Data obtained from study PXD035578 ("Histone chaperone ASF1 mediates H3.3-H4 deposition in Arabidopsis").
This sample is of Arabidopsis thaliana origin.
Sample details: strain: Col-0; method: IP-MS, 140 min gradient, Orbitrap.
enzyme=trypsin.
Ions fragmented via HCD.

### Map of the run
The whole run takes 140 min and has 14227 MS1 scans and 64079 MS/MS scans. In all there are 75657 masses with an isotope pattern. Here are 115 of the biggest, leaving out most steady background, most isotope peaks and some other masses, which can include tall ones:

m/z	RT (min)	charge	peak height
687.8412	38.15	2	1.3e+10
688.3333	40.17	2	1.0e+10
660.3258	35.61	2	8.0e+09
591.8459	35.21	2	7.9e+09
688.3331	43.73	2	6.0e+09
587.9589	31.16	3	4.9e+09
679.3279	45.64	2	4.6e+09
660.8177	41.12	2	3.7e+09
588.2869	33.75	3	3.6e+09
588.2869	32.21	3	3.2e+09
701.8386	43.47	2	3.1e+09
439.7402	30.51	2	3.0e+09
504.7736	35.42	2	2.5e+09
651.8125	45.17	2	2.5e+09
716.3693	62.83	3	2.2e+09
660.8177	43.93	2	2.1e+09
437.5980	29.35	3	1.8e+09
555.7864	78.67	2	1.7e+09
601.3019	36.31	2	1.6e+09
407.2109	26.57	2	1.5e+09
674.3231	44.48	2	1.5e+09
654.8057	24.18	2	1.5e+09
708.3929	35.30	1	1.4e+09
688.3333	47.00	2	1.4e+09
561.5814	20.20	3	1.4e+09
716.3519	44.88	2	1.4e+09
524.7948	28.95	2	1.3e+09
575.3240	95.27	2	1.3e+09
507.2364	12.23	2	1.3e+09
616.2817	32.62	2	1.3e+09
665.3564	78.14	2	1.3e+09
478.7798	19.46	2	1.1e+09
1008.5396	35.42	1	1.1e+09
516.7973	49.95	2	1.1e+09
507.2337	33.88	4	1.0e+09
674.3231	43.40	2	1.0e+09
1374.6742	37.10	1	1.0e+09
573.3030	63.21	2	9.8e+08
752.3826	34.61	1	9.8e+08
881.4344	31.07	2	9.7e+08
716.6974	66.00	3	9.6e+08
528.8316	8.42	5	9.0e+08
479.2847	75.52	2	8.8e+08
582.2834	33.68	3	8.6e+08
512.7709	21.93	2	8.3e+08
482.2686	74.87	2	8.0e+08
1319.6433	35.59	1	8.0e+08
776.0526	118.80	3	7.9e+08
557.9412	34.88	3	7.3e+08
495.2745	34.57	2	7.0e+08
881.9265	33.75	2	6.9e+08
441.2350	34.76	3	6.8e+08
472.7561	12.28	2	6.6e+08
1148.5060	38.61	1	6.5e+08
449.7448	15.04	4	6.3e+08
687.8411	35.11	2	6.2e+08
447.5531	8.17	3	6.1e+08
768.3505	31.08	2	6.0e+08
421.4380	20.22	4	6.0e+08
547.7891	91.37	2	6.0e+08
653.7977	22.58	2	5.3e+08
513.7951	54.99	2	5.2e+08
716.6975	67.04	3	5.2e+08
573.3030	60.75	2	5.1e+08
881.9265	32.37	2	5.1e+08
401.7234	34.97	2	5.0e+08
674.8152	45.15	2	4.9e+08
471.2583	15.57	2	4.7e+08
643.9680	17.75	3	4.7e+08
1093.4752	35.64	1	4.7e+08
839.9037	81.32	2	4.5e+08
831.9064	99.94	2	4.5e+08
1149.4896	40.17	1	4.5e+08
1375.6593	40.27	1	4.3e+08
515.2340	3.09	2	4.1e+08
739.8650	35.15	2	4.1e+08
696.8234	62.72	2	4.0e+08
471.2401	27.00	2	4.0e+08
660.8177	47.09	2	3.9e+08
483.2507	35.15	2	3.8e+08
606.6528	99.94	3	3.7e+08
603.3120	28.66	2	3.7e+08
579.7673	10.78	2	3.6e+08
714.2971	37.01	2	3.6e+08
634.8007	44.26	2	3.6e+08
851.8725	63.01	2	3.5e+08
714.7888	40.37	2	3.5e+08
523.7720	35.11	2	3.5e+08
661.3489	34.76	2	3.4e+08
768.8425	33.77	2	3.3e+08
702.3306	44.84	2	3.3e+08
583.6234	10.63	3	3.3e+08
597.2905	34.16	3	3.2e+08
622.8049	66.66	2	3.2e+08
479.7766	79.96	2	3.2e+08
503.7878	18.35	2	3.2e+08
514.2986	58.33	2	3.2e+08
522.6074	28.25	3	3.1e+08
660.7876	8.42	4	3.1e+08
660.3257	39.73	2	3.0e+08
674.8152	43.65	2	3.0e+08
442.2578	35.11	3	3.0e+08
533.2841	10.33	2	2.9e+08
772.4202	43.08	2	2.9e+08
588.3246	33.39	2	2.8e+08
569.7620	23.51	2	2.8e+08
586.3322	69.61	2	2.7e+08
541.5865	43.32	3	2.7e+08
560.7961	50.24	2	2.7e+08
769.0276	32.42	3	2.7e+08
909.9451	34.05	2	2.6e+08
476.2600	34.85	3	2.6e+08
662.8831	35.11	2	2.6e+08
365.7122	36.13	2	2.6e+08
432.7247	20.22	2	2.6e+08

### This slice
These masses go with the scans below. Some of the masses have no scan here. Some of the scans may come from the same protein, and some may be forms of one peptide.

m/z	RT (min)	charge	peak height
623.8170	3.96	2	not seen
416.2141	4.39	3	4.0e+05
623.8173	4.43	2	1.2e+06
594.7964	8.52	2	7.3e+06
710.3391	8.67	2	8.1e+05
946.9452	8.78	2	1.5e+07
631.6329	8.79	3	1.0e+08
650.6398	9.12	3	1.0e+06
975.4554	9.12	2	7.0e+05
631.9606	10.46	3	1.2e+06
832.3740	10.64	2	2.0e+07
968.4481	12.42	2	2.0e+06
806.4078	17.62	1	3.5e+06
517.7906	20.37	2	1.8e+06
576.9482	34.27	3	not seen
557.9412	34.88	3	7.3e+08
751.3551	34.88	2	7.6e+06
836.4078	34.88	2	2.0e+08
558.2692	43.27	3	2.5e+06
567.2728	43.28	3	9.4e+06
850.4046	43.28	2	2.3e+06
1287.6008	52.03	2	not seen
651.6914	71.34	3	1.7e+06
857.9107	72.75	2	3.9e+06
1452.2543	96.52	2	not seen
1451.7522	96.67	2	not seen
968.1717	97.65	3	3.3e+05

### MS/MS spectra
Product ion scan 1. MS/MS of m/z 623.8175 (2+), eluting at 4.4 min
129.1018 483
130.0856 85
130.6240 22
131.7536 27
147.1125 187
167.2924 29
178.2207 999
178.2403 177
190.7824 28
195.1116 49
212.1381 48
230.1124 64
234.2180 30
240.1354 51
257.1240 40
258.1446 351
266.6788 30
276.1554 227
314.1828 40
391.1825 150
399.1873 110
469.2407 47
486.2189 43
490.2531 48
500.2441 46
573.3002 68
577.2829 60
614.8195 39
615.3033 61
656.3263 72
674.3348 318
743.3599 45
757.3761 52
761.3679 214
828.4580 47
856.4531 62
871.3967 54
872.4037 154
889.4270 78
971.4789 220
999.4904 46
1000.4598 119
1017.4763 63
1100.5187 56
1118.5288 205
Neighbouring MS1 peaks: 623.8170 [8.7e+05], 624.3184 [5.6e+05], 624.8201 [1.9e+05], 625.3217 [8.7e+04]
Assigned peaks: 147.1125 -> y(1) +K, 276.1554 -> y(2) +E, 391.1825 -> y(3) +D, 490.2531 -> y(4) +V, 577.2829 -> y(5) +S, 674.3348 -> y(6) +P, 761.3679 -> y(7) +S, 889.4270 -> y(8) +Q, 1017.4763 -> y(9) +Q, 1118.5288 -> y(10) +T, 573.3002 -> b(5), 856.4531 -> b(8) +PSV, 971.4789 -> b(9) +D, 1100.5187 -> b(10) +E, 129.1018 -> y(1)-H2O, 130.0856 -> y(1)-NH3, 258.1446 -> y(2)-H2O, 656.3263 -> y(6)-H2O, 743.3599 -> y(7)-H2O, 872.4037 -> y(8)-NH3, 1000.4598 -> y(9)-NH3, 500.2441 -> y(9)-H2O++, 212.1381 -> b(2)-H2O, 469.2407 -> b(4)-NH3, 828.4580 -> a(8), 615.3033 -> parent-NH3++, 230.1124 -> int. TQ, 257.1240 -> int. QQ, 399.1873 -> int. PSVD
Likeliest peptide: KTQQSPSVDEK, 99%
From: WD-40 repeat-containing protein MSI4 (MSI4, O22607)

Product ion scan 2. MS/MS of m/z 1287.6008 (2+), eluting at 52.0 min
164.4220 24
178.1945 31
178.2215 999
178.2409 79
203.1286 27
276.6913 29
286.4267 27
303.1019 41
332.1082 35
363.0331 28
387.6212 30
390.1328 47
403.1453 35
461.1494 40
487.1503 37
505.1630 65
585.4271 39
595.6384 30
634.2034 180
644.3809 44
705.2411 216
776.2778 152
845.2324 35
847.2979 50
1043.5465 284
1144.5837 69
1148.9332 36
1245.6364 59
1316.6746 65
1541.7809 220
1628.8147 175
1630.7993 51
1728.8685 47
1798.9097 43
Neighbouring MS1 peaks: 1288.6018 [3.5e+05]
Assigned peaks: 644.3809 -> y(7), 1043.5465 -> y(12), 1144.5837 -> y(13) +T, 1245.6364 -> y(14) +T, 1316.6746 -> y(15) +A, 1541.7809 -> y(17) +PQ, 1628.8147 -> y(18) +S, 1798.9097 -> y(20) +AV, 303.1019 -> b(2) +[+42.0106]-ME, 390.1328 -> b(3) +S, 505.1630 -> b(4) +D, 634.2034 -> b(5) +E, 705.2411 -> b(6) +A, 776.2778 -> b(7) +A, 847.2979 -> b(8) +A, 487.1503 -> b(4)-H2O, 332.1082 -> int. ESD, 403.1453 -> int. SDEA, 461.1494 -> int. ESDE
Likeliest peptide: [+42.0106]-MESDEAAAVSPQATTPSGGTGASGPKK, 99%
From: WD-40 repeat-containing protein MSI4 (MSI4, O22607)

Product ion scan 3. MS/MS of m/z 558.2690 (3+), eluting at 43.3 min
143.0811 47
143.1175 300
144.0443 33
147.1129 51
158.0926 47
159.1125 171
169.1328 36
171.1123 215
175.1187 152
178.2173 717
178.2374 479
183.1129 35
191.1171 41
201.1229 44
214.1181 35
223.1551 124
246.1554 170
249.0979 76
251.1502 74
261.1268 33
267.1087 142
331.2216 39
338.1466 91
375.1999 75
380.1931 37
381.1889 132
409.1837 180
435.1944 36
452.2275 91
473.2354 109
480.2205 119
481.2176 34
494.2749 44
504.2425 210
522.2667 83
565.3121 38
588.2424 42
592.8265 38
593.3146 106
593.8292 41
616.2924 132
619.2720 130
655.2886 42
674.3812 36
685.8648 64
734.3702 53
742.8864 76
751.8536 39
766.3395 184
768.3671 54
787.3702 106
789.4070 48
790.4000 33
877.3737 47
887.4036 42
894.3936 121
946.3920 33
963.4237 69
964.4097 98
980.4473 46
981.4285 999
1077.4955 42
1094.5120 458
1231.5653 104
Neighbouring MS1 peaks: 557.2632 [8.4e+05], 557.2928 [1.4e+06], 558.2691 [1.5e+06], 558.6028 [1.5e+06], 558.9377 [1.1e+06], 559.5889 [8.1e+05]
Assigned peaks: 175.1187 -> y(1) +R, 246.1554 -> y(2) +A, 375.1999 -> y(3) +E, 504.2425 -> y(4) +E, 619.2720 -> y(5) +N[+0.9840], 766.3395 -> y(6) +F, 894.3936 -> y(7) +Q, 981.4285 -> y(8) +S, 1094.5120 -> y(9) +I, 1231.5653 -> y(10) +H, 616.2924 -> y(10)++, 751.8536 -> y(13)++ +AAE, 787.3702 -> y(14)++ +A, 171.1123 -> b(2) +VA, 158.0926 -> y(1)-NH3, 877.3737 -> y(7)-NH3, 963.4237 -> y(8)-H2O, 964.4097 -> y(8)-NH3, 1077.4955 -> y(9)-NH3, 143.1175 -> a(2), 143.0811 -> int. AA, 183.1129 -> int. IS-H2O, 201.1229 -> int. IS, 214.1181 -> int. AAA, 223.1551 -> int. HI-CO, 249.0979 -> int. EH-H2O, 251.1502 -> int. HI, 267.1087 -> int. EH, 338.1466 -> int. AEH, 380.1931 -> int. EHI, 409.1837 -> int. AAEH
Likeliest peptide: VAAAEHISQFN[+0.9840]EEAR, 99%
From: WD-40 repeat-containing protein MSI4 (MSI4, O22607)

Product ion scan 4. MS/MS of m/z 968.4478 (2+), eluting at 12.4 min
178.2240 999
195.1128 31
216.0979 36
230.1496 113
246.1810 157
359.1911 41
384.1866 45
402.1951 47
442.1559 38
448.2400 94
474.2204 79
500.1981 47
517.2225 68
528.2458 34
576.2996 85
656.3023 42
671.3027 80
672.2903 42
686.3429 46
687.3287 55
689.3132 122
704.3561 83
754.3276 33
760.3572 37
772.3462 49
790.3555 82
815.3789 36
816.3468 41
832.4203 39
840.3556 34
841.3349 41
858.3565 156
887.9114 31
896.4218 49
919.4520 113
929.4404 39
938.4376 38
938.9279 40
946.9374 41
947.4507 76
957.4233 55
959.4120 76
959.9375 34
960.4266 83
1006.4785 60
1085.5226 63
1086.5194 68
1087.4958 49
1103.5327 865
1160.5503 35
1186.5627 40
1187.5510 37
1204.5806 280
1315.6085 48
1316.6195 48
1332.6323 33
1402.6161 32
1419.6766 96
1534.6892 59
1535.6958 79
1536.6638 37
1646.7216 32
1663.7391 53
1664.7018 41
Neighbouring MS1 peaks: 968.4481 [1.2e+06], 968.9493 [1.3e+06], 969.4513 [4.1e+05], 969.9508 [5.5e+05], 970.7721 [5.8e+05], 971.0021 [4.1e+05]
Assigned peaks: 246.1810 -> y(2) +VK, 448.2400 -> y(4) +SD, 576.2996 -> y(5) +Q, 704.3561 -> y(6) +Q, 832.4203 -> y(7) +Q, 919.4520 -> y(8) +S, 1006.4785 -> y(9) +S, 1103.5327 -> y(10) +P, 1204.5806 -> y(11) +T, 1332.6323 -> y(12) +Q, 1419.6766 -> y(13) +S, 1534.6892 -> y(14) +D, 1663.7391 -> y(15) +E, 896.4218 -> y(16)++ +K, 402.1951 -> b(3) +[+43.0058]-TKE, 517.2225 -> b(4) +D, 686.3429 -> y(6)-H2O, 687.3287 -> y(6)-NH3, 1085.5226 -> y(10)-H2O, 1186.5627 -> y(11)-H2O, 1187.5510 -> y(11)-NH3, 1315.6085 -> y(12)-NH3, 1646.7216 -> y(15)-NH3, 887.9114 -> y(16)-NH3++, 384.1866 -> b(3)-H2O, 500.1981 -> b(4)-NH3, 672.2903 -> b(12)-NH3++, 959.9375 -> parent-NH3++, 216.0979 -> int. SQ, 656.3023 -> int. PSSQQQ, 1086.5194 -> y(10)-H2O iso1, 1316.6195 -> y(12)-NH3 iso1, 1535.6958 -> y(14) iso1
Likeliest peptide: [+43.0058]-TKEDSQTPSSQQQSDVK, 85%
From: WD-40 repeat-containing protein MSI4 (MSI4, O22607)

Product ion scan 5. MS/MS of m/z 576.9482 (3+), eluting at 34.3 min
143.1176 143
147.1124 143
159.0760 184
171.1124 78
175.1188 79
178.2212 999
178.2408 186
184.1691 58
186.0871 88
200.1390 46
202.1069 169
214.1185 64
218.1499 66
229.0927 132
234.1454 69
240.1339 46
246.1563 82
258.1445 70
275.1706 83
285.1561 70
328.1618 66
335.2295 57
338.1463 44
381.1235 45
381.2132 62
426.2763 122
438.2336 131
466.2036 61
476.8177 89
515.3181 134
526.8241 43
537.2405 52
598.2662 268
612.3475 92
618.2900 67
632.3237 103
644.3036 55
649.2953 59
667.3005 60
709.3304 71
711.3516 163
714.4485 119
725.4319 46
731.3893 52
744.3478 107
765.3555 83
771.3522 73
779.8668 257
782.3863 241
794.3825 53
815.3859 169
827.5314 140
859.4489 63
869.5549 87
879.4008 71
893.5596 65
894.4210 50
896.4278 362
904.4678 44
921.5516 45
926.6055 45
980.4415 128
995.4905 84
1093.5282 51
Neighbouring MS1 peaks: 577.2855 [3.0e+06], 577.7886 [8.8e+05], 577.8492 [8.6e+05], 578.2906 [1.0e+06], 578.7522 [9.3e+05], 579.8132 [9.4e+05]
Relative to scan 3, this peptide measures about 56.04 Da heavier. Recurring here: that scan's b(2), y(1) and y(2). Shifted by that mass, divided by the ion's charge: scan 3's y(10)++ to 644.3036, y(13)++ to 779.8668, y(14)++ to 815.3859.
Assigned peaks: 175.1188 -> y(1) +R, 246.1563 -> y(2) +A, 618.2900 -> y(5) +NEE, 765.3555 -> y(6) +F, 980.4415 -> y(8) +SQ, 1093.5282 -> y(9) +I, 644.3036 -> y(10)++ +H[+57.0215], 744.3478 -> y(12)++ +AE, 779.8668 -> y(13)++ +A, 815.3859 -> y(14)++ +A, 171.1124 -> b(2) +VA, 771.3522 -> y(13)-NH3++, 731.3893 -> b(7)-H2O, 143.1176 -> a(2)
Likeliest peptide: VAAAEH[+57.0215]ISQFNEEAR, 70%
From: WD-40 repeat-containing protein MSI4 (MSI4, O22607), if the peptide is right

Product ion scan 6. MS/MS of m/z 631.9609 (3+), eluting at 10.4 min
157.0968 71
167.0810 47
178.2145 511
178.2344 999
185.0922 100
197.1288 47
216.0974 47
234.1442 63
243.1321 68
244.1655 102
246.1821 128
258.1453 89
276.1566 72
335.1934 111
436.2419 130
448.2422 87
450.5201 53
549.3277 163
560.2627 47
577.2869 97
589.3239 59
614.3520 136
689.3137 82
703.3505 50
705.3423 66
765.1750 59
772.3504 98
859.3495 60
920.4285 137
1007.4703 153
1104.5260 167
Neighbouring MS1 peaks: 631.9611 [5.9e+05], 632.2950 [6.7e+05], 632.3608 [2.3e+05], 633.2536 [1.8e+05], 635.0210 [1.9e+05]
Assigned peaks: 246.1821 -> y(2) +VK, 448.2422 -> y(4) +SD, 577.2869 -> y(5) +Q[+0.9840], 705.3423 -> y(6) +Q, 920.4285 -> y(8) +SQ, 1007.4703 -> y(9) +S, 1104.5260 -> y(10) +P, 689.3137 -> b(6), 560.2627 -> y(5)-NH3, 772.3504 -> b(7)-H2O
Likeliest peptide: TKEDSQTPSSQQQ[+0.9840]SDVK, 85%; else TKEDSQTPSSQQ[+0.9840]QSDVK, 10%
Positional isomers that this scan does not fully resolve.
From: WD-40 repeat-containing protein MSI4 (MSI4, O22607)

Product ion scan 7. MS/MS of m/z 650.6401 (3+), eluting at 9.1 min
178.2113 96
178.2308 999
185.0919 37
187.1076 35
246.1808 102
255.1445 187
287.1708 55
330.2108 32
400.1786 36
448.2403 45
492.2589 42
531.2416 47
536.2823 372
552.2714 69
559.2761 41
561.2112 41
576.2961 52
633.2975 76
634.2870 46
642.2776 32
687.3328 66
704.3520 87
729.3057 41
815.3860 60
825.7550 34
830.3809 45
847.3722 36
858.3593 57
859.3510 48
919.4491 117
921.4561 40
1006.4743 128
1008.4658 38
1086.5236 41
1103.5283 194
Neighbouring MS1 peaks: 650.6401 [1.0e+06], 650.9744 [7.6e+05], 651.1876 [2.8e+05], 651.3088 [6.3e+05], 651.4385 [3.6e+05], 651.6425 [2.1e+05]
Assigned peaks: 246.1808 -> y(2) +VK, 448.2403 -> y(4) +SD, 576.2961 -> y(5) +Q, 704.3520 -> y(6) +Q, 919.4491 -> y(8) +SQ, 1006.4743 -> y(9) +S, 1103.5283 -> y(10) +P, 552.2714 -> y(10)++, 287.1708 -> b(2) +[+57.0215]-TK, 531.2416 -> b(4) +ED, 847.3722 -> b(7) +SQT, 559.2761 -> y(5)-NH3, 687.3328 -> y(6)-NH3, 815.3860 -> y(7)-NH3, 1086.5236 -> y(10)-NH3, 729.3057 -> b(6)-NH3, 400.1786 -> int. PSSQ
Likeliest peptide: [+57.0215]-TKEDSQTPSSQQQSDVK, 50%; else TK[+57.0215]EDSQTPSSQQQSDVK, 20%
Positional isomers that this scan does not fully resolve.
From: WD-40 repeat-containing protein MSI4 (MSI4, O22607), if the peptide is right

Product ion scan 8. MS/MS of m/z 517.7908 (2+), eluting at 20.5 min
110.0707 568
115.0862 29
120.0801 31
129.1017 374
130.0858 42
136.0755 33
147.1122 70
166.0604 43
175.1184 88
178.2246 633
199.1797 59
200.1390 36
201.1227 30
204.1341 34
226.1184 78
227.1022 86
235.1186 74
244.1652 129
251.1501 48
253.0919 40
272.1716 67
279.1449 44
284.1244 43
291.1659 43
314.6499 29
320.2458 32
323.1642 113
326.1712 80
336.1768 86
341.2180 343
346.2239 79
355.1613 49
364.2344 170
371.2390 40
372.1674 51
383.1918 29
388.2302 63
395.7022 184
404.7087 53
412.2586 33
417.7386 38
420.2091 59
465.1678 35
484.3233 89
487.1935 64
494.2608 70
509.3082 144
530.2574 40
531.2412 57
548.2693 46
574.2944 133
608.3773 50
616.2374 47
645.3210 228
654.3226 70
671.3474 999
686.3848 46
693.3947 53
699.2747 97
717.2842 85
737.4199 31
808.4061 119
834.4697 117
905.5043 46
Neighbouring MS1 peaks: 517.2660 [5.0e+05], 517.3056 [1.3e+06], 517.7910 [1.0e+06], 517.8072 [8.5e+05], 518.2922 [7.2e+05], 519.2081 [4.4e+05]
Assigned peaks: 175.1184 -> y(1) +R, 388.2302 -> y(3) +VN, 574.2944 -> y(5) +GE, 671.3474 -> y(6) +P, 336.1768 -> y(6)++, 808.4061 -> y(7) +H, 404.7087 -> y(7)++, 364.2344 -> b(3) +IIH, 654.3226 -> y(6)-NH3, 395.7022 -> y(7)-H2O++, 346.2239 -> b(3)-H2O, 199.1797 -> a(2), 284.1244 -> int. PGE, 383.1918 -> int. PGEV, 110.0707 -> immonium H
Likeliest peptide: IIHPGEVNR, 98%
From: WD-40 repeat-containing protein MSI4 (MSI4, O22607) (or a close relative)

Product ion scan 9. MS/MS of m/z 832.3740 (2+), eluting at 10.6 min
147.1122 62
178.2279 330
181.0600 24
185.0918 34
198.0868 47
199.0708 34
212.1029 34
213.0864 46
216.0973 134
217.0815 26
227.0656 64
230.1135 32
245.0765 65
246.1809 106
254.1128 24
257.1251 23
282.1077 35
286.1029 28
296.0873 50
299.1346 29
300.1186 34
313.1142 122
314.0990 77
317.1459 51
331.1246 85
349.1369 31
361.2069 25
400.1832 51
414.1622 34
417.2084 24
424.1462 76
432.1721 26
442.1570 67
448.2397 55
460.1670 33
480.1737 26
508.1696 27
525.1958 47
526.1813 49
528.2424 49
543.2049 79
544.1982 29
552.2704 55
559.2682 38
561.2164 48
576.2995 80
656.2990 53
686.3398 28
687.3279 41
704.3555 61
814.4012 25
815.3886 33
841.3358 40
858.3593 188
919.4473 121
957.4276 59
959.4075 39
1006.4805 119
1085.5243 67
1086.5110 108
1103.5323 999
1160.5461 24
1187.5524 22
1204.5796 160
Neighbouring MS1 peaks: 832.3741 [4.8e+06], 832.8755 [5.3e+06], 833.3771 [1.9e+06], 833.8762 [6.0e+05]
Compared with scan 4, the neutral mass is about 272.15 Da lighter. The peaks in common include that scan's y(2), y(4), y(5), y(6), y(8), y(9), y(10) and y(11). Moved by the same mass: scan 4's b(4) to 245.0765 (b(2) here).
Assigned peaks: 147.1122 -> y(1) +K, 246.1809 -> y(2) +V, 361.2069 -> y(3) +D, 448.2397 -> y(4) +S, 576.2995 -> y(5) +Q, 704.3555 -> y(6) +Q, 919.4473 -> y(8) +SQ, 1006.4805 -> y(9) +S, 1103.5323 -> y(10) +P, 552.2704 -> y(10)++, 1204.5796 -> y(11) +T, 245.0765 -> b(2) +ED, 460.1670 -> b(4) +SQ, 561.2164 -> b(5) +T, 559.2682 -> y(5)-NH3, 686.3398 -> y(6)-H2O, 687.3279 -> y(6)-NH3, 814.4012 -> y(7)-H2O, 815.3886 -> y(7)-NH3, 1085.5243 -> y(10)-H2O, 1086.5110 -> y(10)-NH3, 1187.5524 -> y(11)-NH3, 227.0656 -> b(2)-H2O, 314.0990 -> b(3)-H2O, 442.1570 -> b(4)-H2O, 543.2049 -> b(5)-H2O, 217.0815 -> a(2), 432.1721 -> a(4), 185.0918 -> int. PS, 198.0868 -> int. SQ-H2O, 212.1029 -> int. QT-H2O, 216.0973 -> int. SQ, 230.1135 -> int. QT, 257.1251 -> int. QQ, 299.1346 -> int. SQT-H2O, 313.1142 -> int. DSQ-H2O, 317.1459 -> int. SQT, 331.1246 -> int. DSQ, 400.1832 -> int. PSSQ, 528.2424 -> int. PSSQQ, 656.2990 -> int. PSSQQQ
Likeliest peptide: EDSQTPSSQQQSDVK, 99%
From: WD-40 repeat-containing protein MSI4 (MSI4, O22607)

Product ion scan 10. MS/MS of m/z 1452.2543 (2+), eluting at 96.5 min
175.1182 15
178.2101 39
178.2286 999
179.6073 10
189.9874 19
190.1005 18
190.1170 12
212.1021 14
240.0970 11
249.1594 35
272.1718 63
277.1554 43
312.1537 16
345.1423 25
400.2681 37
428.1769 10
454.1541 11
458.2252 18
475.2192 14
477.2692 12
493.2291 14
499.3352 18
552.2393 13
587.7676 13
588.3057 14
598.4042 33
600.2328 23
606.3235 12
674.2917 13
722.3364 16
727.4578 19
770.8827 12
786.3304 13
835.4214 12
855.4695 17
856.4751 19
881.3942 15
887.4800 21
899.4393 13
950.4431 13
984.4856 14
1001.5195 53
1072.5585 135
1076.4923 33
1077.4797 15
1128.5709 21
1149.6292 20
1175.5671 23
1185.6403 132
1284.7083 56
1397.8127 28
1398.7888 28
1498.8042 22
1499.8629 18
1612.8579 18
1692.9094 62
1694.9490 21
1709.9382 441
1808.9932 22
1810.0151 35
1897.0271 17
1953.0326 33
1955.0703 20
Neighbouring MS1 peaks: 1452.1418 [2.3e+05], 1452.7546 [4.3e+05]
Assigned peaks: 175.1182 -> y(1) +R, 272.1718 -> y(2) +P, 400.2681 -> y(3) +K, 499.3352 -> y(4) +V, 598.4042 -> y(5) +V, 727.4578 -> y(6) +E, 887.4800 -> y(7) +C[+57.0215], 1001.5195 -> y(8) +N, 1072.5585 -> y(9) +A, 1185.6403 -> y(10) +I, 1284.7083 -> y(11) +V, 1397.8127 -> y(12) +L, 1612.8579 -> y(14) +NT, 1709.9382 -> y(15) +P, 855.4695 -> y(15)++, 1808.9932 -> y(16) +V, 1953.0326 -> y(18) +GS, 277.1554 -> b(2) +LY, 477.2692 -> b(4) +LS, 606.3235 -> b(5) +E, 835.4214 -> b(7) +QT, 950.4431 -> b(8) +D, 984.4856 -> y(8)-NH3, 1692.9094 -> y(15)-NH3, 588.3057 -> b(5)-H2O, 1076.4923 -> b(10)-H2O, 1077.4797 -> b(10)-NH3, 1175.5671 -> b(11)-H2O, 249.1594 -> a(2), 212.1021 -> int. PN, 345.1423 -> int. SEQ, 458.2252 -> int. LSEQ, 493.2291 -> int. YLSE
Likeliest peptide: LYLSEQTDGSVPNTLVIANC[+57.0215]EVVKPR selected as M+1, 99%
From: WD-40 repeat-containing protein MSI4 (MSI4, O22607)

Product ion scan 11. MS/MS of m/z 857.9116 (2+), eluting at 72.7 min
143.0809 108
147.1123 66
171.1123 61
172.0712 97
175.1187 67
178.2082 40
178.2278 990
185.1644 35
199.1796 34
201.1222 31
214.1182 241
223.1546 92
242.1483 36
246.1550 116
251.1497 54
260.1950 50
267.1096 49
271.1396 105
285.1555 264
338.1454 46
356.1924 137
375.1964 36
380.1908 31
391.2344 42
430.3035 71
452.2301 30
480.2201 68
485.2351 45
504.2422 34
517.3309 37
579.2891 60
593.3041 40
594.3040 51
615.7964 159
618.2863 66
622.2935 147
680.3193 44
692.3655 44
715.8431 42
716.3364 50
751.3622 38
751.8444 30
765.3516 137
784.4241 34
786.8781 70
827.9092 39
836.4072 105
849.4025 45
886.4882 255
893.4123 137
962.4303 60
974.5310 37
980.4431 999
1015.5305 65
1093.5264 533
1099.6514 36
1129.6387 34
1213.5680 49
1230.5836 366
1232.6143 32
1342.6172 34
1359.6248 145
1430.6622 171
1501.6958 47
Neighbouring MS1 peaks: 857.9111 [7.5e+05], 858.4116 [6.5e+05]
Against scan 3, the neutral mass is about 42.02 Da heavier. Shared peaks include that scan's y(1), y(2), y(3) and y(4).
Assigned peaks: 175.1187 -> y(1) +R, 246.1550 -> y(2) +A, 375.1964 -> y(3) +E, 504.2422 -> y(4) +E, 618.2863 -> y(5) +N, 765.3516 -> y(6) +F, 893.4123 -> y(7) +Q, 980.4431 -> y(8) +S, 1093.5264 -> y(9) +I, 1230.5836 -> y(10) +H, 615.7964 -> y(10)++, 1359.6248 -> y(11) +E, 680.3193 -> y(11)++, 1430.6622 -> y(12) +A, 715.8431 -> y(12)++, 1501.6958 -> y(13) +A, 751.3622 -> y(13)++, 786.8781 -> y(14)++ +A, 143.0809 -> b(1) +[+43.0058]-V, 214.1182 -> b(2) +A, 285.1555 -> b(3) +A, 356.1924 -> b(4) +A, 485.2351 -> b(5) +E, 622.2935 -> b(6) +H, 962.4303 -> y(8)-H2O, 1213.5680 -> y(10)-NH3, 849.4025 -> parent-NH3++, 201.1222 -> int. IS, 223.1546 -> int. HI-CO, 251.1497 -> int. HI, 267.1096 -> int. EH, 338.1454 -> int. AEH, 380.1908 -> int. EHI
Likeliest peptide: [+43.0058]-VAAAEHISQFNEEAR, 90%
From: WD-40 repeat-containing protein MSI4 (MSI4, O22607)

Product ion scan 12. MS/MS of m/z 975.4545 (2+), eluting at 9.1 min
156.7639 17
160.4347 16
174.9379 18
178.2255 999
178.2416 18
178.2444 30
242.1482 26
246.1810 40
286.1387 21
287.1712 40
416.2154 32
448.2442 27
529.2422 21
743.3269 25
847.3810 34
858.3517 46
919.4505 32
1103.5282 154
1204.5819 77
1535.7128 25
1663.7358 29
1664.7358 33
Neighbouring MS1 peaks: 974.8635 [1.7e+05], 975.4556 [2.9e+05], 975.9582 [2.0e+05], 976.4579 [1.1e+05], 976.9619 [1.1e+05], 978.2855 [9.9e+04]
Assigned peaks: 246.1810 -> y(2) +VK, 448.2442 -> y(4) +SD, 919.4505 -> y(8), 1103.5282 -> y(10) +PS, 1204.5819 -> y(11) +T, 1663.7358 -> y(15), 287.1712 -> b(2) +[+57.0215]-TK, 416.2154 -> b(3) +E, 847.3810 -> b(7), 743.3269 -> b(13)-NH3++, 286.1387 -> int. TPS, 1664.7358 -> y(15) iso1
Likeliest peptide: [+57.0215]-TKEDSQTPSSQQQSDVK, 30%; else TK[+57.0215]EDSQTPSSQQQSDVK, 10%
Positional isomers that this scan does not fully resolve.
From: WD-40 repeat-containing protein MSI4 (MSI4, O22607), if the peptide is right

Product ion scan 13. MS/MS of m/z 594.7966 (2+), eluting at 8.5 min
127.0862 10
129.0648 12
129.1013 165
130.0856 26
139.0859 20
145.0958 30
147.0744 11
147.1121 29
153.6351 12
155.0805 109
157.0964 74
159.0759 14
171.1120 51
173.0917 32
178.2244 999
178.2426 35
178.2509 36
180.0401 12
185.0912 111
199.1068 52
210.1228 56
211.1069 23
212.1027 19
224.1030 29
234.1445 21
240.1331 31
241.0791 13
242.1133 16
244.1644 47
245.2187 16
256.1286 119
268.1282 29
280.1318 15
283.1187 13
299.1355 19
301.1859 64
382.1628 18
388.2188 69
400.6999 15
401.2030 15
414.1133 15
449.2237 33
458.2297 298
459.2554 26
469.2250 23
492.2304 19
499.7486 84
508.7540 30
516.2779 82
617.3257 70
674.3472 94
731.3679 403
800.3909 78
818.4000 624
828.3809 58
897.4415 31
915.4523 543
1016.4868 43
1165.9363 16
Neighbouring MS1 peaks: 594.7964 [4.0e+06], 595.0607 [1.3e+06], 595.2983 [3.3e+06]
Assigned peaks: 147.1121 -> y(1) +K, 244.1644 -> y(2) +P, 301.1859 -> y(3) +G, 388.2188 -> y(4) +S, 459.2554 -> y(5) +A, 516.2779 -> y(6) +G, 617.3257 -> y(7) +T, 674.3472 -> y(8) +G, 731.3679 -> y(9) +G, 818.4000 -> y(10) +S, 915.4523 -> y(11) +P, 508.7540 -> y(12)++ +T, 173.0917 -> b(2) +AT, 129.1013 -> y(1)-H2O, 130.0856 -> y(1)-NH3, 800.3909 -> y(10)-H2O, 400.6999 -> y(10)-H2O++, 897.4415 -> y(11)-H2O, 449.2237 -> y(11)-H2O++, 499.7486 -> y(12)-H2O++, 155.0805 -> b(2)-H2O, 256.1286 -> b(3)-H2O, 145.0958 -> a(2), 129.0648 -> int. GA, 157.0964 -> int. PS-CO, 159.0759 -> int. GT, 171.1120 -> int. TP-CO, 185.0912 -> int. PS, 199.1068 -> int. TP, 224.1030 -> int. PSG-H2O, 242.1133 -> int. PSG, 299.1355 -> int. PSGG
Likeliest peptide: ATTPSGGTGASGPK, 99%
From: WD-40 repeat-containing protein MSI4 (MSI4, O22607)

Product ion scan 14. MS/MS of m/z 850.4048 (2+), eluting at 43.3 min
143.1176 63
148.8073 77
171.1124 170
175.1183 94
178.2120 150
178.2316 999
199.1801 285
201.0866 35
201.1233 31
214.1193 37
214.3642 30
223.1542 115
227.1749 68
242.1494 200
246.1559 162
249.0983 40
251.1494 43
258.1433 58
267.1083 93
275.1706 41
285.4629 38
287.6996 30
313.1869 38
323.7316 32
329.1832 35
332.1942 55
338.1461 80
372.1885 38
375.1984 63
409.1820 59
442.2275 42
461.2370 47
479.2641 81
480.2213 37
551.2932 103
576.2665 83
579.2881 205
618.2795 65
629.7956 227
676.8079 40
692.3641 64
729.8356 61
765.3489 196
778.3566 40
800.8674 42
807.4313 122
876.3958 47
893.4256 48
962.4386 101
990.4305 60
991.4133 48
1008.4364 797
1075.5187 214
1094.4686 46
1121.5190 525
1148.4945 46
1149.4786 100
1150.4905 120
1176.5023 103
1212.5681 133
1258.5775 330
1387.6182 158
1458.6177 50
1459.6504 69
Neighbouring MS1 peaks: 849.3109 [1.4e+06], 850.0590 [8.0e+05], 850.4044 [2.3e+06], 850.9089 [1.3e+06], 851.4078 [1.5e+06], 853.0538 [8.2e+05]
Compared with scan 11, the neutral mass is about 15.01 Da lighter. The peaks in common include scan 11's y(1), y(2), y(3), y(5) and y(6).
Assigned peaks: 175.1183 -> y(1) +R, 246.1559 -> y(2) +A, 375.1984 -> y(3) +E, 618.2795 -> y(5) +NE, 765.3489 -> y(6) +F, 1008.4364 -> y(8) +S[+27.9949]Q, 1121.5190 -> y(9) +I, 1258.5775 -> y(10) +H, 629.7956 -> y(10)++, 1387.6182 -> y(11) +E, 729.8356 -> y(12)++ +A, 800.8674 -> y(14)++ +AA, 171.1124 -> b(2) +VA, 242.1494 -> b(3) +A, 313.1869 -> b(4) +A, 442.2275 -> b(5) +E, 579.2881 -> b(6) +H, 692.3641 -> b(7) +I, 990.4305 -> y(8)-H2O, 991.4133 -> y(8)-NH3, 143.1176 -> a(2), 551.2932 -> a(6), 201.0866 -> int. AE, 214.1193 -> int. AAA, 223.1542 -> int. HI-CO, 249.0983 -> int. EH-H2O, 251.1494 -> int. HI, 267.1083 -> int. EH, 338.1461 -> int. AEH, 409.1820 -> int. AAEH
Likeliest peptide: VAAAEHIS[+27.9949]QFNEEAR, 90%
From: WD-40 repeat-containing protein MSI4 (MSI4, O22607)

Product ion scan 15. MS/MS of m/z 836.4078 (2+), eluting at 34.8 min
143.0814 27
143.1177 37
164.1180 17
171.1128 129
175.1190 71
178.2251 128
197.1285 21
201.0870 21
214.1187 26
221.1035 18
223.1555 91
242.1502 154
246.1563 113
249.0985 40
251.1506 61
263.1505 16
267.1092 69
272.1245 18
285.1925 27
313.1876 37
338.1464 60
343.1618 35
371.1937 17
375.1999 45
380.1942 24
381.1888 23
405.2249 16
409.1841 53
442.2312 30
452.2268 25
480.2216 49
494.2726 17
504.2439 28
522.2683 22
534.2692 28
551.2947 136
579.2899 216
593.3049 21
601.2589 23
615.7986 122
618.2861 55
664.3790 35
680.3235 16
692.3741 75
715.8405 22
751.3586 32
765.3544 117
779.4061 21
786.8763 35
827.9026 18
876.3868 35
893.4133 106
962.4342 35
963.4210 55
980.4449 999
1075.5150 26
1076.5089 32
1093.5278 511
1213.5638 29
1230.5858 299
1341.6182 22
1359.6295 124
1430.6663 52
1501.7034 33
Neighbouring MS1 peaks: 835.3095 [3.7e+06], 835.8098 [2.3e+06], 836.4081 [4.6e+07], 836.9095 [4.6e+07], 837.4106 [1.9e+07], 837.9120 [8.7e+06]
Against scan 3, the neutral mass is about 0.98 Da lighter. Recurring here: that scan's b(2), y(1), y(2), y(3) and y(4). Shifted by that mass: scan 3's y(5) to 618.2861, y(6) to 765.3544, y(7) to 893.4133, y(8) to 980.4449, y(9) to 1093.5278.
Assigned peaks: 175.1190 -> y(1) +R, 246.1563 -> y(2) +A, 375.1999 -> y(3) +E, 504.2439 -> y(4) +E, 618.2861 -> y(5) +N, 765.3544 -> y(6) +F, 893.4133 -> y(7) +Q, 980.4449 -> y(8) +S, 1093.5278 -> y(9) +I, 1230.5858 -> y(10) +H, 615.7986 -> y(10)++, 1359.6295 -> y(11) +E, 680.3235 -> y(11)++, 1430.6663 -> y(12) +A, 715.8405 -> y(12)++, 1501.7034 -> y(13) +A, 751.3586 -> y(13)++, 786.8763 -> y(14)++ +A, 171.1128 -> b(2) +VA, 242.1502 -> b(3) +A, 313.1876 -> b(4) +A, 442.2312 -> b(5) +E, 579.2899 -> b(6) +H, 692.3741 -> b(7) +I, 779.4061 -> b(8) +S, 601.2589 -> y(5)-NH3, 876.3868 -> y(7)-NH3, 962.4342 -> y(8)-H2O, 963.4210 -> y(8)-NH3, 1075.5150 -> y(9)-H2O, 1076.5089 -> y(9)-NH3, 1213.5638 -> y(10)-NH3, 1341.6182 -> y(11)-H2O, 143.1177 -> a(2), 285.1925 -> a(4), 551.2947 -> a(6), 664.3790 -> a(7), 827.9026 -> parent-NH3++, 143.0814 -> int. AA, 201.0870 -> int. AE, 214.1187 -> int. AAA, 223.1555 -> int. HI-CO, 249.0985 -> int. EH-H2O, 251.1506 -> int. HI, 267.1092 -> int. EH, 272.1245 -> int. AAE, 338.1464 -> int. AEH, 343.1618 -> int. AAAE, 380.1942 -> int. EHI, 409.1841 -> int. AAEH
Likeliest peptide: VAAAEHISQFNEEAR, 99%
From: WD-40 repeat-containing protein MSI4 (MSI4, O22607)

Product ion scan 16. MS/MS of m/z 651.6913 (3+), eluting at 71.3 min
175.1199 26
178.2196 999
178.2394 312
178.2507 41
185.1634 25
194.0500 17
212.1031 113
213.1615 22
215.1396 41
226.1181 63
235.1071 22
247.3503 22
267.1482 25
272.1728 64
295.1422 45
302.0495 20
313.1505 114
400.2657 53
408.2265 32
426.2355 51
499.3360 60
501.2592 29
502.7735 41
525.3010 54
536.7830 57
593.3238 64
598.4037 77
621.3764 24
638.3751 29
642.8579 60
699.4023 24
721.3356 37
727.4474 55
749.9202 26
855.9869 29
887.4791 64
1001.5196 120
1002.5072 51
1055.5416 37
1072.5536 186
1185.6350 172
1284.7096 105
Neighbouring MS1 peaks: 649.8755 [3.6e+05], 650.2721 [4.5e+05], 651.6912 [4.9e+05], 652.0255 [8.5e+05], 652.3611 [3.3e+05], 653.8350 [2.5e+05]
Assigned peaks: 175.1199 -> y(1) +R, 272.1728 -> y(2) +P, 400.2657 -> y(3) +K, 499.3360 -> y(4) +V, 598.4037 -> y(5) +V, 727.4474 -> y(6) +E, 887.4791 -> y(7) +C[+57.0215], 1001.5196 -> y(8) +N, 501.2592 -> y(8)++, 1072.5536 -> y(9) +A, 536.7830 -> y(9)++, 1185.6350 -> y(10) +I, 593.3238 -> y(10)++, 1284.7096 -> y(11) +V, 642.8579 -> y(11)++, 699.4023 -> y(12)++ +L, 749.9202 -> y(13)++ +T, 1055.5416 -> y(9)-NH3, 226.1181 -> b(3)-H2O, 295.1422 -> int. PNT-H2O, 313.1505 -> int. PNT, 426.2355 -> int. PNTL, 525.3010 -> int. PNTLV
Likeliest peptide: GSVPNTLVIANC[+57.0215]EVVKPR, 99%
From: WD-40 repeat-containing protein MSI4 (MSI4, O22607)

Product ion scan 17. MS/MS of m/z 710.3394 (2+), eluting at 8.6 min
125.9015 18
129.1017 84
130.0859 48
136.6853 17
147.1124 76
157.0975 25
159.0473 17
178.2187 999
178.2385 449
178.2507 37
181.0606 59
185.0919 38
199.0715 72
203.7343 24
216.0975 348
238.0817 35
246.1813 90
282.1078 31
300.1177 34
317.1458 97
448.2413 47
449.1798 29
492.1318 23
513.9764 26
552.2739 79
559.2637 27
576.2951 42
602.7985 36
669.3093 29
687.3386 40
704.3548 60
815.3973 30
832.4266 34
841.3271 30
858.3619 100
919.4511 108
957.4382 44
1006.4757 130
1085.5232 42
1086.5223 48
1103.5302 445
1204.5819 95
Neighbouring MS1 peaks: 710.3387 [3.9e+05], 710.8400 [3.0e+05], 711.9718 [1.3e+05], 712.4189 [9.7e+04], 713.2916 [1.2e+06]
Compared with scan 9, the neutral mass is about 244.07 Da lighter. Recurring here: scan 9's y(4), y(5), y(6), y(8), y(9), y(10), y(10)++ and y(11). Shifted by that mass: scan 9's b(4) to 216.0975 (b(2) here), b(5) to 317.1458 (b(3) here).
Assigned peaks: 147.1124 -> y(1) +K, 246.1813 -> y(2) +V, 448.2413 -> y(4) +SD, 576.2951 -> y(5) +Q, 704.3548 -> y(6) +Q, 832.4266 -> y(7) +Q, 919.4511 -> y(8) +S, 1006.4757 -> y(9) +S, 1103.5302 -> y(10) +P, 552.2739 -> y(10)++, 1204.5819 -> y(11) +T, 602.7985 -> y(11)++, 216.0975 -> b(2) +SQ, 317.1458 -> b(3) +T, 129.1017 -> y(1)-H2O, 130.0859 -> y(1)-NH3, 559.2637 -> y(5)-NH3, 687.3386 -> y(6)-NH3, 815.3973 -> y(7)-NH3, 1085.5232 -> y(10)-H2O, 1086.5223 -> y(10)-NH3, 199.0715 -> b(2)-NH3, 300.1177 -> b(3)-NH3, 157.0975 -> int. PS-CO, 185.0919 -> int. PS
Likeliest peptide: SQTPSSQQQSDVK, 99%
From: WD-40 repeat-containing protein MSI4 (MSI4, O22607)

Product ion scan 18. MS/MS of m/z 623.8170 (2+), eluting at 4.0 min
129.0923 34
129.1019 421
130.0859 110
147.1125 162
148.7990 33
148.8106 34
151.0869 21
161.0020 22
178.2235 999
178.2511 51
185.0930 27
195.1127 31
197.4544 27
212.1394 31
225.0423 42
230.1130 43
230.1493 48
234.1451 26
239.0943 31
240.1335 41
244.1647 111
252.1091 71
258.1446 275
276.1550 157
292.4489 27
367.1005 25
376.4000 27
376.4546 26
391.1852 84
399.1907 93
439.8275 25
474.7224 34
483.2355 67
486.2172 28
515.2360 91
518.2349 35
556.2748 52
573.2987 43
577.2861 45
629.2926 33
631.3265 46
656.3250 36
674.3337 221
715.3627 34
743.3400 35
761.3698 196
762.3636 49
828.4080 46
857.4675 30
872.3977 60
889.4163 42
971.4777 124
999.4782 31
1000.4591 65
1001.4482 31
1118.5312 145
Same precursor as scan 1 and at about the same time. Recurring here: scan 1's y(1), y(2), y(3), y(5), y(6), y(7), y(8) and y(10).
Assigned peaks: 147.1125 -> y(1) +K, 276.1550 -> y(2) +E, 391.1852 -> y(3) +D, 577.2861 -> y(5) +SV, 674.3337 -> y(6) +P, 761.3698 -> y(7) +S, 889.4163 -> y(8) +Q, 1118.5312 -> y(10) +TQ, 230.1493 -> b(2) +KT, 573.2987 -> b(5) +QQS, 971.4777 -> b(9), 129.1019 -> y(1)-H2O, 130.0859 -> y(1)-NH3, 258.1446 -> y(2)-H2O, 656.3250 -> y(6)-H2O, 872.3977 -> y(8)-NH3, 999.4782 -> y(9)-H2O, 1000.4591 -> y(9)-NH3, 212.1394 -> b(2)-H2O, 556.2748 -> b(5)-NH3, 185.0930 -> int. SP, 230.1130 -> int. TQ
Likeliest peptide: KTQQSPSVDEK, 99%
From: WD-40 repeat-containing protein MSI4 (MSI4, O22607)

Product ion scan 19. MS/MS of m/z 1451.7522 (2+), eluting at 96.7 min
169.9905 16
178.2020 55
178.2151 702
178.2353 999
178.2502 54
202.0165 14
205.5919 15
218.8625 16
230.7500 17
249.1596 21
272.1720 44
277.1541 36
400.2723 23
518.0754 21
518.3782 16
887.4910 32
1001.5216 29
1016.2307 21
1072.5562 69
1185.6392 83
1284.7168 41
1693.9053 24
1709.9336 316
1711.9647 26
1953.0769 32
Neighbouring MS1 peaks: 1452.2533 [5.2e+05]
Against scan 16, the neutral mass is about 949.44 Da heavier. Shared peaks include that scan's y(2), y(3), y(7), y(8), y(9), y(10) and y(11).
Assigned peaks: 272.1720 -> y(2) +PR, 400.2723 -> y(3) +K, 887.4910 -> y(7), 1001.5216 -> y(8) +N, 1072.5562 -> y(9) +A, 1185.6392 -> y(10) +I, 1284.7168 -> y(11) +V, 1709.9336 -> y(15), 1953.0769 -> y(18) +GSV, 277.1541 -> b(2) +LY, 249.1596 -> a(2)
Likeliest peptide: LYLSEQTDGSVPNTLVIANC[+57.0215]EVVKPR, 90%
From: WD-40 repeat-containing protein MSI4 (MSI4, O22607)

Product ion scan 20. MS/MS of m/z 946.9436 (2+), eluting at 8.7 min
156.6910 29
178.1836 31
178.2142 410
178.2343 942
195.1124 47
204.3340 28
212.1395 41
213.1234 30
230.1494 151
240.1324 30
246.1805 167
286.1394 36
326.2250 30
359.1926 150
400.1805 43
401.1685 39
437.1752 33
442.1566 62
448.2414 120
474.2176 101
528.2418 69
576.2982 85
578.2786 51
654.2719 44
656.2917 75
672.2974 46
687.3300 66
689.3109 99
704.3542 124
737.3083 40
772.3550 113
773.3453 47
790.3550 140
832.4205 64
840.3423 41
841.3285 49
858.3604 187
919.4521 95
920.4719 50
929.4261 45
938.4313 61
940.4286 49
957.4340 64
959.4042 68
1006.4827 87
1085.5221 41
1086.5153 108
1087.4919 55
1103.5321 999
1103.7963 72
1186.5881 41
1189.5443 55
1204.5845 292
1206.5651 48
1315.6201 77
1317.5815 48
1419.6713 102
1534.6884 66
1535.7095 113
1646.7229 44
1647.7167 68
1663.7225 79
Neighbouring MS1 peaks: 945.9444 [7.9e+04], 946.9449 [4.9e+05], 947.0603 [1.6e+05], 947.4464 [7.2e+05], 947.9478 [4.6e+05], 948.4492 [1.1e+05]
Relative to scan 6, this peptide measures about 0.99 Da lighter. The peaks in common include that scan's b(6), y(2) and y(4). Moved by the same mass: that scan's y(5) to 576.2982, y(6) to 704.3542, y(8) to 919.4521, y(9) to 1006.4827, y(10) to 1103.5321.
Assigned peaks: 246.1805 -> y(2) +VK, 448.2414 -> y(4) +SD, 576.2982 -> y(5) +Q, 704.3542 -> y(6) +Q, 832.4205 -> y(7) +Q, 919.4521 -> y(8) +S, 1006.4827 -> y(9) +S, 1103.5321 -> y(10) +P, 1204.5845 -> y(11) +T, 1419.6713 -> y(13) +SQ, 1534.6884 -> y(14) +D, 1663.7225 -> y(15) +E, 230.1494 -> b(2) +TK, 359.1926 -> b(3) +E, 474.2176 -> b(4) +D, 689.3109 -> b(6) +SQ, 790.3550 -> b(7) +T, 1189.5443 -> b(11), 1317.5815 -> b(12) +Q, 1647.7167 -> b(15) +QSD, 687.3300 -> y(6)-NH3, 1085.5221 -> y(10)-H2O, 1086.5153 -> y(10)-NH3, 1186.5881 -> y(11)-H2O, 1315.6201 -> y(12)-NH3, 1646.7229 -> y(15)-NH3, 212.1395 -> b(2)-H2O, 213.1234 -> b(2)-NH3, 772.3550 -> b(7)-H2O, 773.3453 -> b(7)-NH3, 957.4340 -> b(9)-NH3, 938.4313 -> parent-NH3++, 286.1394 -> int. TPS, 400.1805 -> int. PSSQ, 528.2418 -> int. PSSQQ
Likeliest peptide: TKEDSQTPSSQQQSDVK, 99%
From: WD-40 repeat-containing protein MSI4 (MSI4, O22607)

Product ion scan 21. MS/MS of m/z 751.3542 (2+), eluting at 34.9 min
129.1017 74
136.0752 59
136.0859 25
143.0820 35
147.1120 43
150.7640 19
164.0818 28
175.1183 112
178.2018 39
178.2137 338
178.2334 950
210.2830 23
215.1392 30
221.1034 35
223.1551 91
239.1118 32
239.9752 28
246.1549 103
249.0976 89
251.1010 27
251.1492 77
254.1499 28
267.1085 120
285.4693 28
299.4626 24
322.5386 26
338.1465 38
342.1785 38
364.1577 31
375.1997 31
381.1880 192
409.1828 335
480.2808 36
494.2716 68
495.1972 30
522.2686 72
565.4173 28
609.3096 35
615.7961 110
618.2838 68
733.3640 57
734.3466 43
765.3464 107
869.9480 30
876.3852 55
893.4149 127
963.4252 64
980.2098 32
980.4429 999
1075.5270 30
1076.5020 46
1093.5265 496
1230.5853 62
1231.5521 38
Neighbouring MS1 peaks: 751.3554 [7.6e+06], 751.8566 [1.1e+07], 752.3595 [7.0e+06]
Relative to scan 15, this peptide measures about 170.11 Da lighter. The two peak together, so the shorter may have broken off the longer in the ion source. Shared peaks include scan 15's y(3), y(5), y(6), y(7), y(8), y(9), y(10) and y(10)++. Shifted by that mass: that scan's b(4) to 143.0820 (b(2) here), b(6) to 409.1828 (b(4) here), b(7) to 522.2686 (b(5) here), b(8) to 609.3096 (b(6) here).
Assigned peaks: 175.1183 -> y(1) +R, 246.1549 -> y(2) +A, 375.1997 -> y(3) +E, 618.2838 -> y(5) +NE, 765.3464 -> y(6) +F, 893.4149 -> y(7) +Q, 980.4429 -> y(8) +S, 1093.5265 -> y(9) +I, 1230.5853 -> y(10) +H, 615.7961 -> y(10)++, 143.0820 -> b(2) +AA, 409.1828 -> b(4) +EH, 522.2686 -> b(5) +I, 609.3096 -> b(6) +S, 876.3852 -> y(7)-NH3, 963.4252 -> y(8)-NH3, 1075.5270 -> y(9)-H2O, 1076.5020 -> y(9)-NH3, 381.1880 -> a(4), 494.2716 -> a(5), 223.1551 -> int. HI-CO, 239.1118 -> int. EH-CO, 249.0976 -> int. EH-H2O, 251.1492 -> int. HI, 267.1085 -> int. EH, 338.1465 -> int. AEH
Likeliest peptide: AAEHISQFNEEAR, 99%
From: WD-40 repeat-containing protein MSI4 (MSI4, O22607)

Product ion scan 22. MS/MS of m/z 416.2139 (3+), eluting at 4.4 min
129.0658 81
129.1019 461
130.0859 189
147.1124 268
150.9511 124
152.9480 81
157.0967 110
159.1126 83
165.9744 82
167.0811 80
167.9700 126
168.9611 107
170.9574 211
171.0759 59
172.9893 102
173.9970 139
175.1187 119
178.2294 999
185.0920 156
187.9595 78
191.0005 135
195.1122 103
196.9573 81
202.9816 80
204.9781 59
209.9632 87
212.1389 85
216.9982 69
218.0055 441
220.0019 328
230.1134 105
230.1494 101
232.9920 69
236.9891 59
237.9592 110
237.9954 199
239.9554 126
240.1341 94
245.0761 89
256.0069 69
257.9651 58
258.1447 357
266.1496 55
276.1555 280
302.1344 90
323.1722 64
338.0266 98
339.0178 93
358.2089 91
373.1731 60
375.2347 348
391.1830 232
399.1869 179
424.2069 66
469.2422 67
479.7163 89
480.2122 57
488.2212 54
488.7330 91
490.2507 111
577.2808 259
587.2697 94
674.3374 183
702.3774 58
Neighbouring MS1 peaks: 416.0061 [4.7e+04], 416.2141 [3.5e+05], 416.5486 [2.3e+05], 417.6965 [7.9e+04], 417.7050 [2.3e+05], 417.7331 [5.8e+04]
Same neutral mass as scan 18, in a different charge state and at about the same time. The peaks in common include scan 18's b(2), y(1), y(2), y(3), y(5) and y(6).
Assigned peaks: 147.1124 -> y(1) +K, 276.1555 -> y(2) +E, 391.1830 -> y(3) +D, 490.2507 -> y(4) +V, 577.2808 -> y(5) +S, 674.3374 -> y(6) +P, 230.1494 -> b(2) +KT, 358.2089 -> b(3) +Q, 129.1019 -> y(1)-H2O, 130.0859 -> y(1)-NH3, 258.1447 -> y(2)-H2O, 373.1731 -> y(3)-H2O, 212.1389 -> b(2)-H2O, 469.2422 -> b(4)-NH3, 302.1344 -> int. SVD, 399.1869 -> int. PSVD
Likeliest peptide: KTQQSPSVDEK, 99%
From: WD-40 repeat-containing protein MSI4 (MSI4, O22607)

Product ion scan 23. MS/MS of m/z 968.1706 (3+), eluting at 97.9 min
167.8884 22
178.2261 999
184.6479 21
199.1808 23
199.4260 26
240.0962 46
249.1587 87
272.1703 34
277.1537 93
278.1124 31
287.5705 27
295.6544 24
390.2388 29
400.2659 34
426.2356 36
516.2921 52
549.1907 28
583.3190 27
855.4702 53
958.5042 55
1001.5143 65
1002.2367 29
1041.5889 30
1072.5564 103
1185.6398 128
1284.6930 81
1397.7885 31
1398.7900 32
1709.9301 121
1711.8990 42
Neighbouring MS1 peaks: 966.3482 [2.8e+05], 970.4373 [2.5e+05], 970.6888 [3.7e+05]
The same neutral mass as scan 19, in a different charge state. Shared peaks include that scan's b(2), y(2), y(3), y(8), y(9), y(10), y(11) and y(15).
Assigned peaks: 272.1703 -> y(2) +PR, 400.2659 -> y(3) +K, 1001.5143 -> y(8), 1072.5564 -> y(9) +A, 1185.6398 -> y(10) +I, 1284.6930 -> y(11) +V, 1397.7885 -> y(12) +L, 1709.9301 -> y(15) +PNT, 855.4702 -> y(15)++, 277.1537 -> b(2) +LY, 390.2388 -> b(3) +L, 249.1587 -> a(2), 426.2356 -> int. PNTL, 1398.7900 -> y(12) iso1
Likeliest peptide: LYLSEQTDGSVPNTLVIANC[+57.0215]EVVKPR, 90%
From: WD-40 repeat-containing protein MSI4 (MSI4, O22607)

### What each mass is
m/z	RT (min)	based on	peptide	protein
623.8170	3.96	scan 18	KTQQSPSVDEK	MSI4
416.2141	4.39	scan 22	KTQQSPSVDEK	MSI4
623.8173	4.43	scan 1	KTQQSPSVDEK	MSI4
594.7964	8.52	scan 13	ATTPSGGTGASGPK	MSI4
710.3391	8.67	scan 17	SQTPSSQQQSDVK	MSI4
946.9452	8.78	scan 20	TKEDSQTPSSQQQSDVK	MSI4
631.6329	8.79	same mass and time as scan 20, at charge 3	TKEDSQTPSSQQQSDVK	MSI4
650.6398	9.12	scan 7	[+57.0215]-TKEDSQTPSSQQQSDVK (only a guess)	MSI4, if the peptide is right
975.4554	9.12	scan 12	[+57.0215]-TKEDSQTPSSQQQSDVK (only a guess)	MSI4, if the peptide is right
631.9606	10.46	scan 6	TKEDSQTPSSQQQ[+0.9840]SDVK (site uncertain)	MSI4
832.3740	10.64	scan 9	EDSQTPSSQQQSDVK	MSI4
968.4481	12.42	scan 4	[+43.0058]-TKEDSQTPSSQQQSDVK	MSI4
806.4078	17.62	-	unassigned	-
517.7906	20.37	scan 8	IIHPGEVNR	MSI4 (or a close relative)
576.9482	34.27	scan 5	VAAAEH[+57.0215]ISQFNEEAR (uncertain)	MSI4, if the peptide is right
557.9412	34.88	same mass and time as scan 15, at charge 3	VAAAEHISQFNEEAR	MSI4
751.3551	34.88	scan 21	AAEHISQFNEEAR	MSI4
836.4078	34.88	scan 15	VAAAEHISQFNEEAR	MSI4
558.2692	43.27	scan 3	VAAAEHISQFN[+0.9840]EEAR	MSI4
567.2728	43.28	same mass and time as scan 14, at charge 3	VAAAEHIS[+27.9949]QFNEEAR	MSI4
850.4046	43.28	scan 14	VAAAEHIS[+27.9949]QFNEEAR	MSI4
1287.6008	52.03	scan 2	[+42.0106]-MESDEAAAVSPQATTPSGGTGASGPKK	MSI4
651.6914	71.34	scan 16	GSVPNTLVIANC[+57.0215]EVVKPR	MSI4
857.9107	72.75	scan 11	[+43.0058]-VAAAEHISQFNEEAR	MSI4
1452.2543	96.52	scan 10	LYLSEQTDGSVPNTLVIANC[+57.0215]EVVKPR selected as M+1	MSI4
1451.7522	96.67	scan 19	LYLSEQTDGSVPNTLVIANC[+57.0215]EVVKPR	MSI4
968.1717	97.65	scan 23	LYLSEQTDGSVPNTLVIANC[+57.0215]EVVKPR	MSI4

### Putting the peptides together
- Scans 1, 2, 3, 4, 6, 8, 9, 10, 11, 13, 14, 15, 16, 17, 18, 19, 20, 21, 22 and 23: 11 peptides of WD-40 repeat-containing protein MSI4 (MSI4, O22607). These scans cover residues 1-27, 34-50, 57-67, 111-151 and 161-169 of its 507 residues. 1 of the peptides could also come from a close relative. Scans 5, 7 and 12 may belong here too.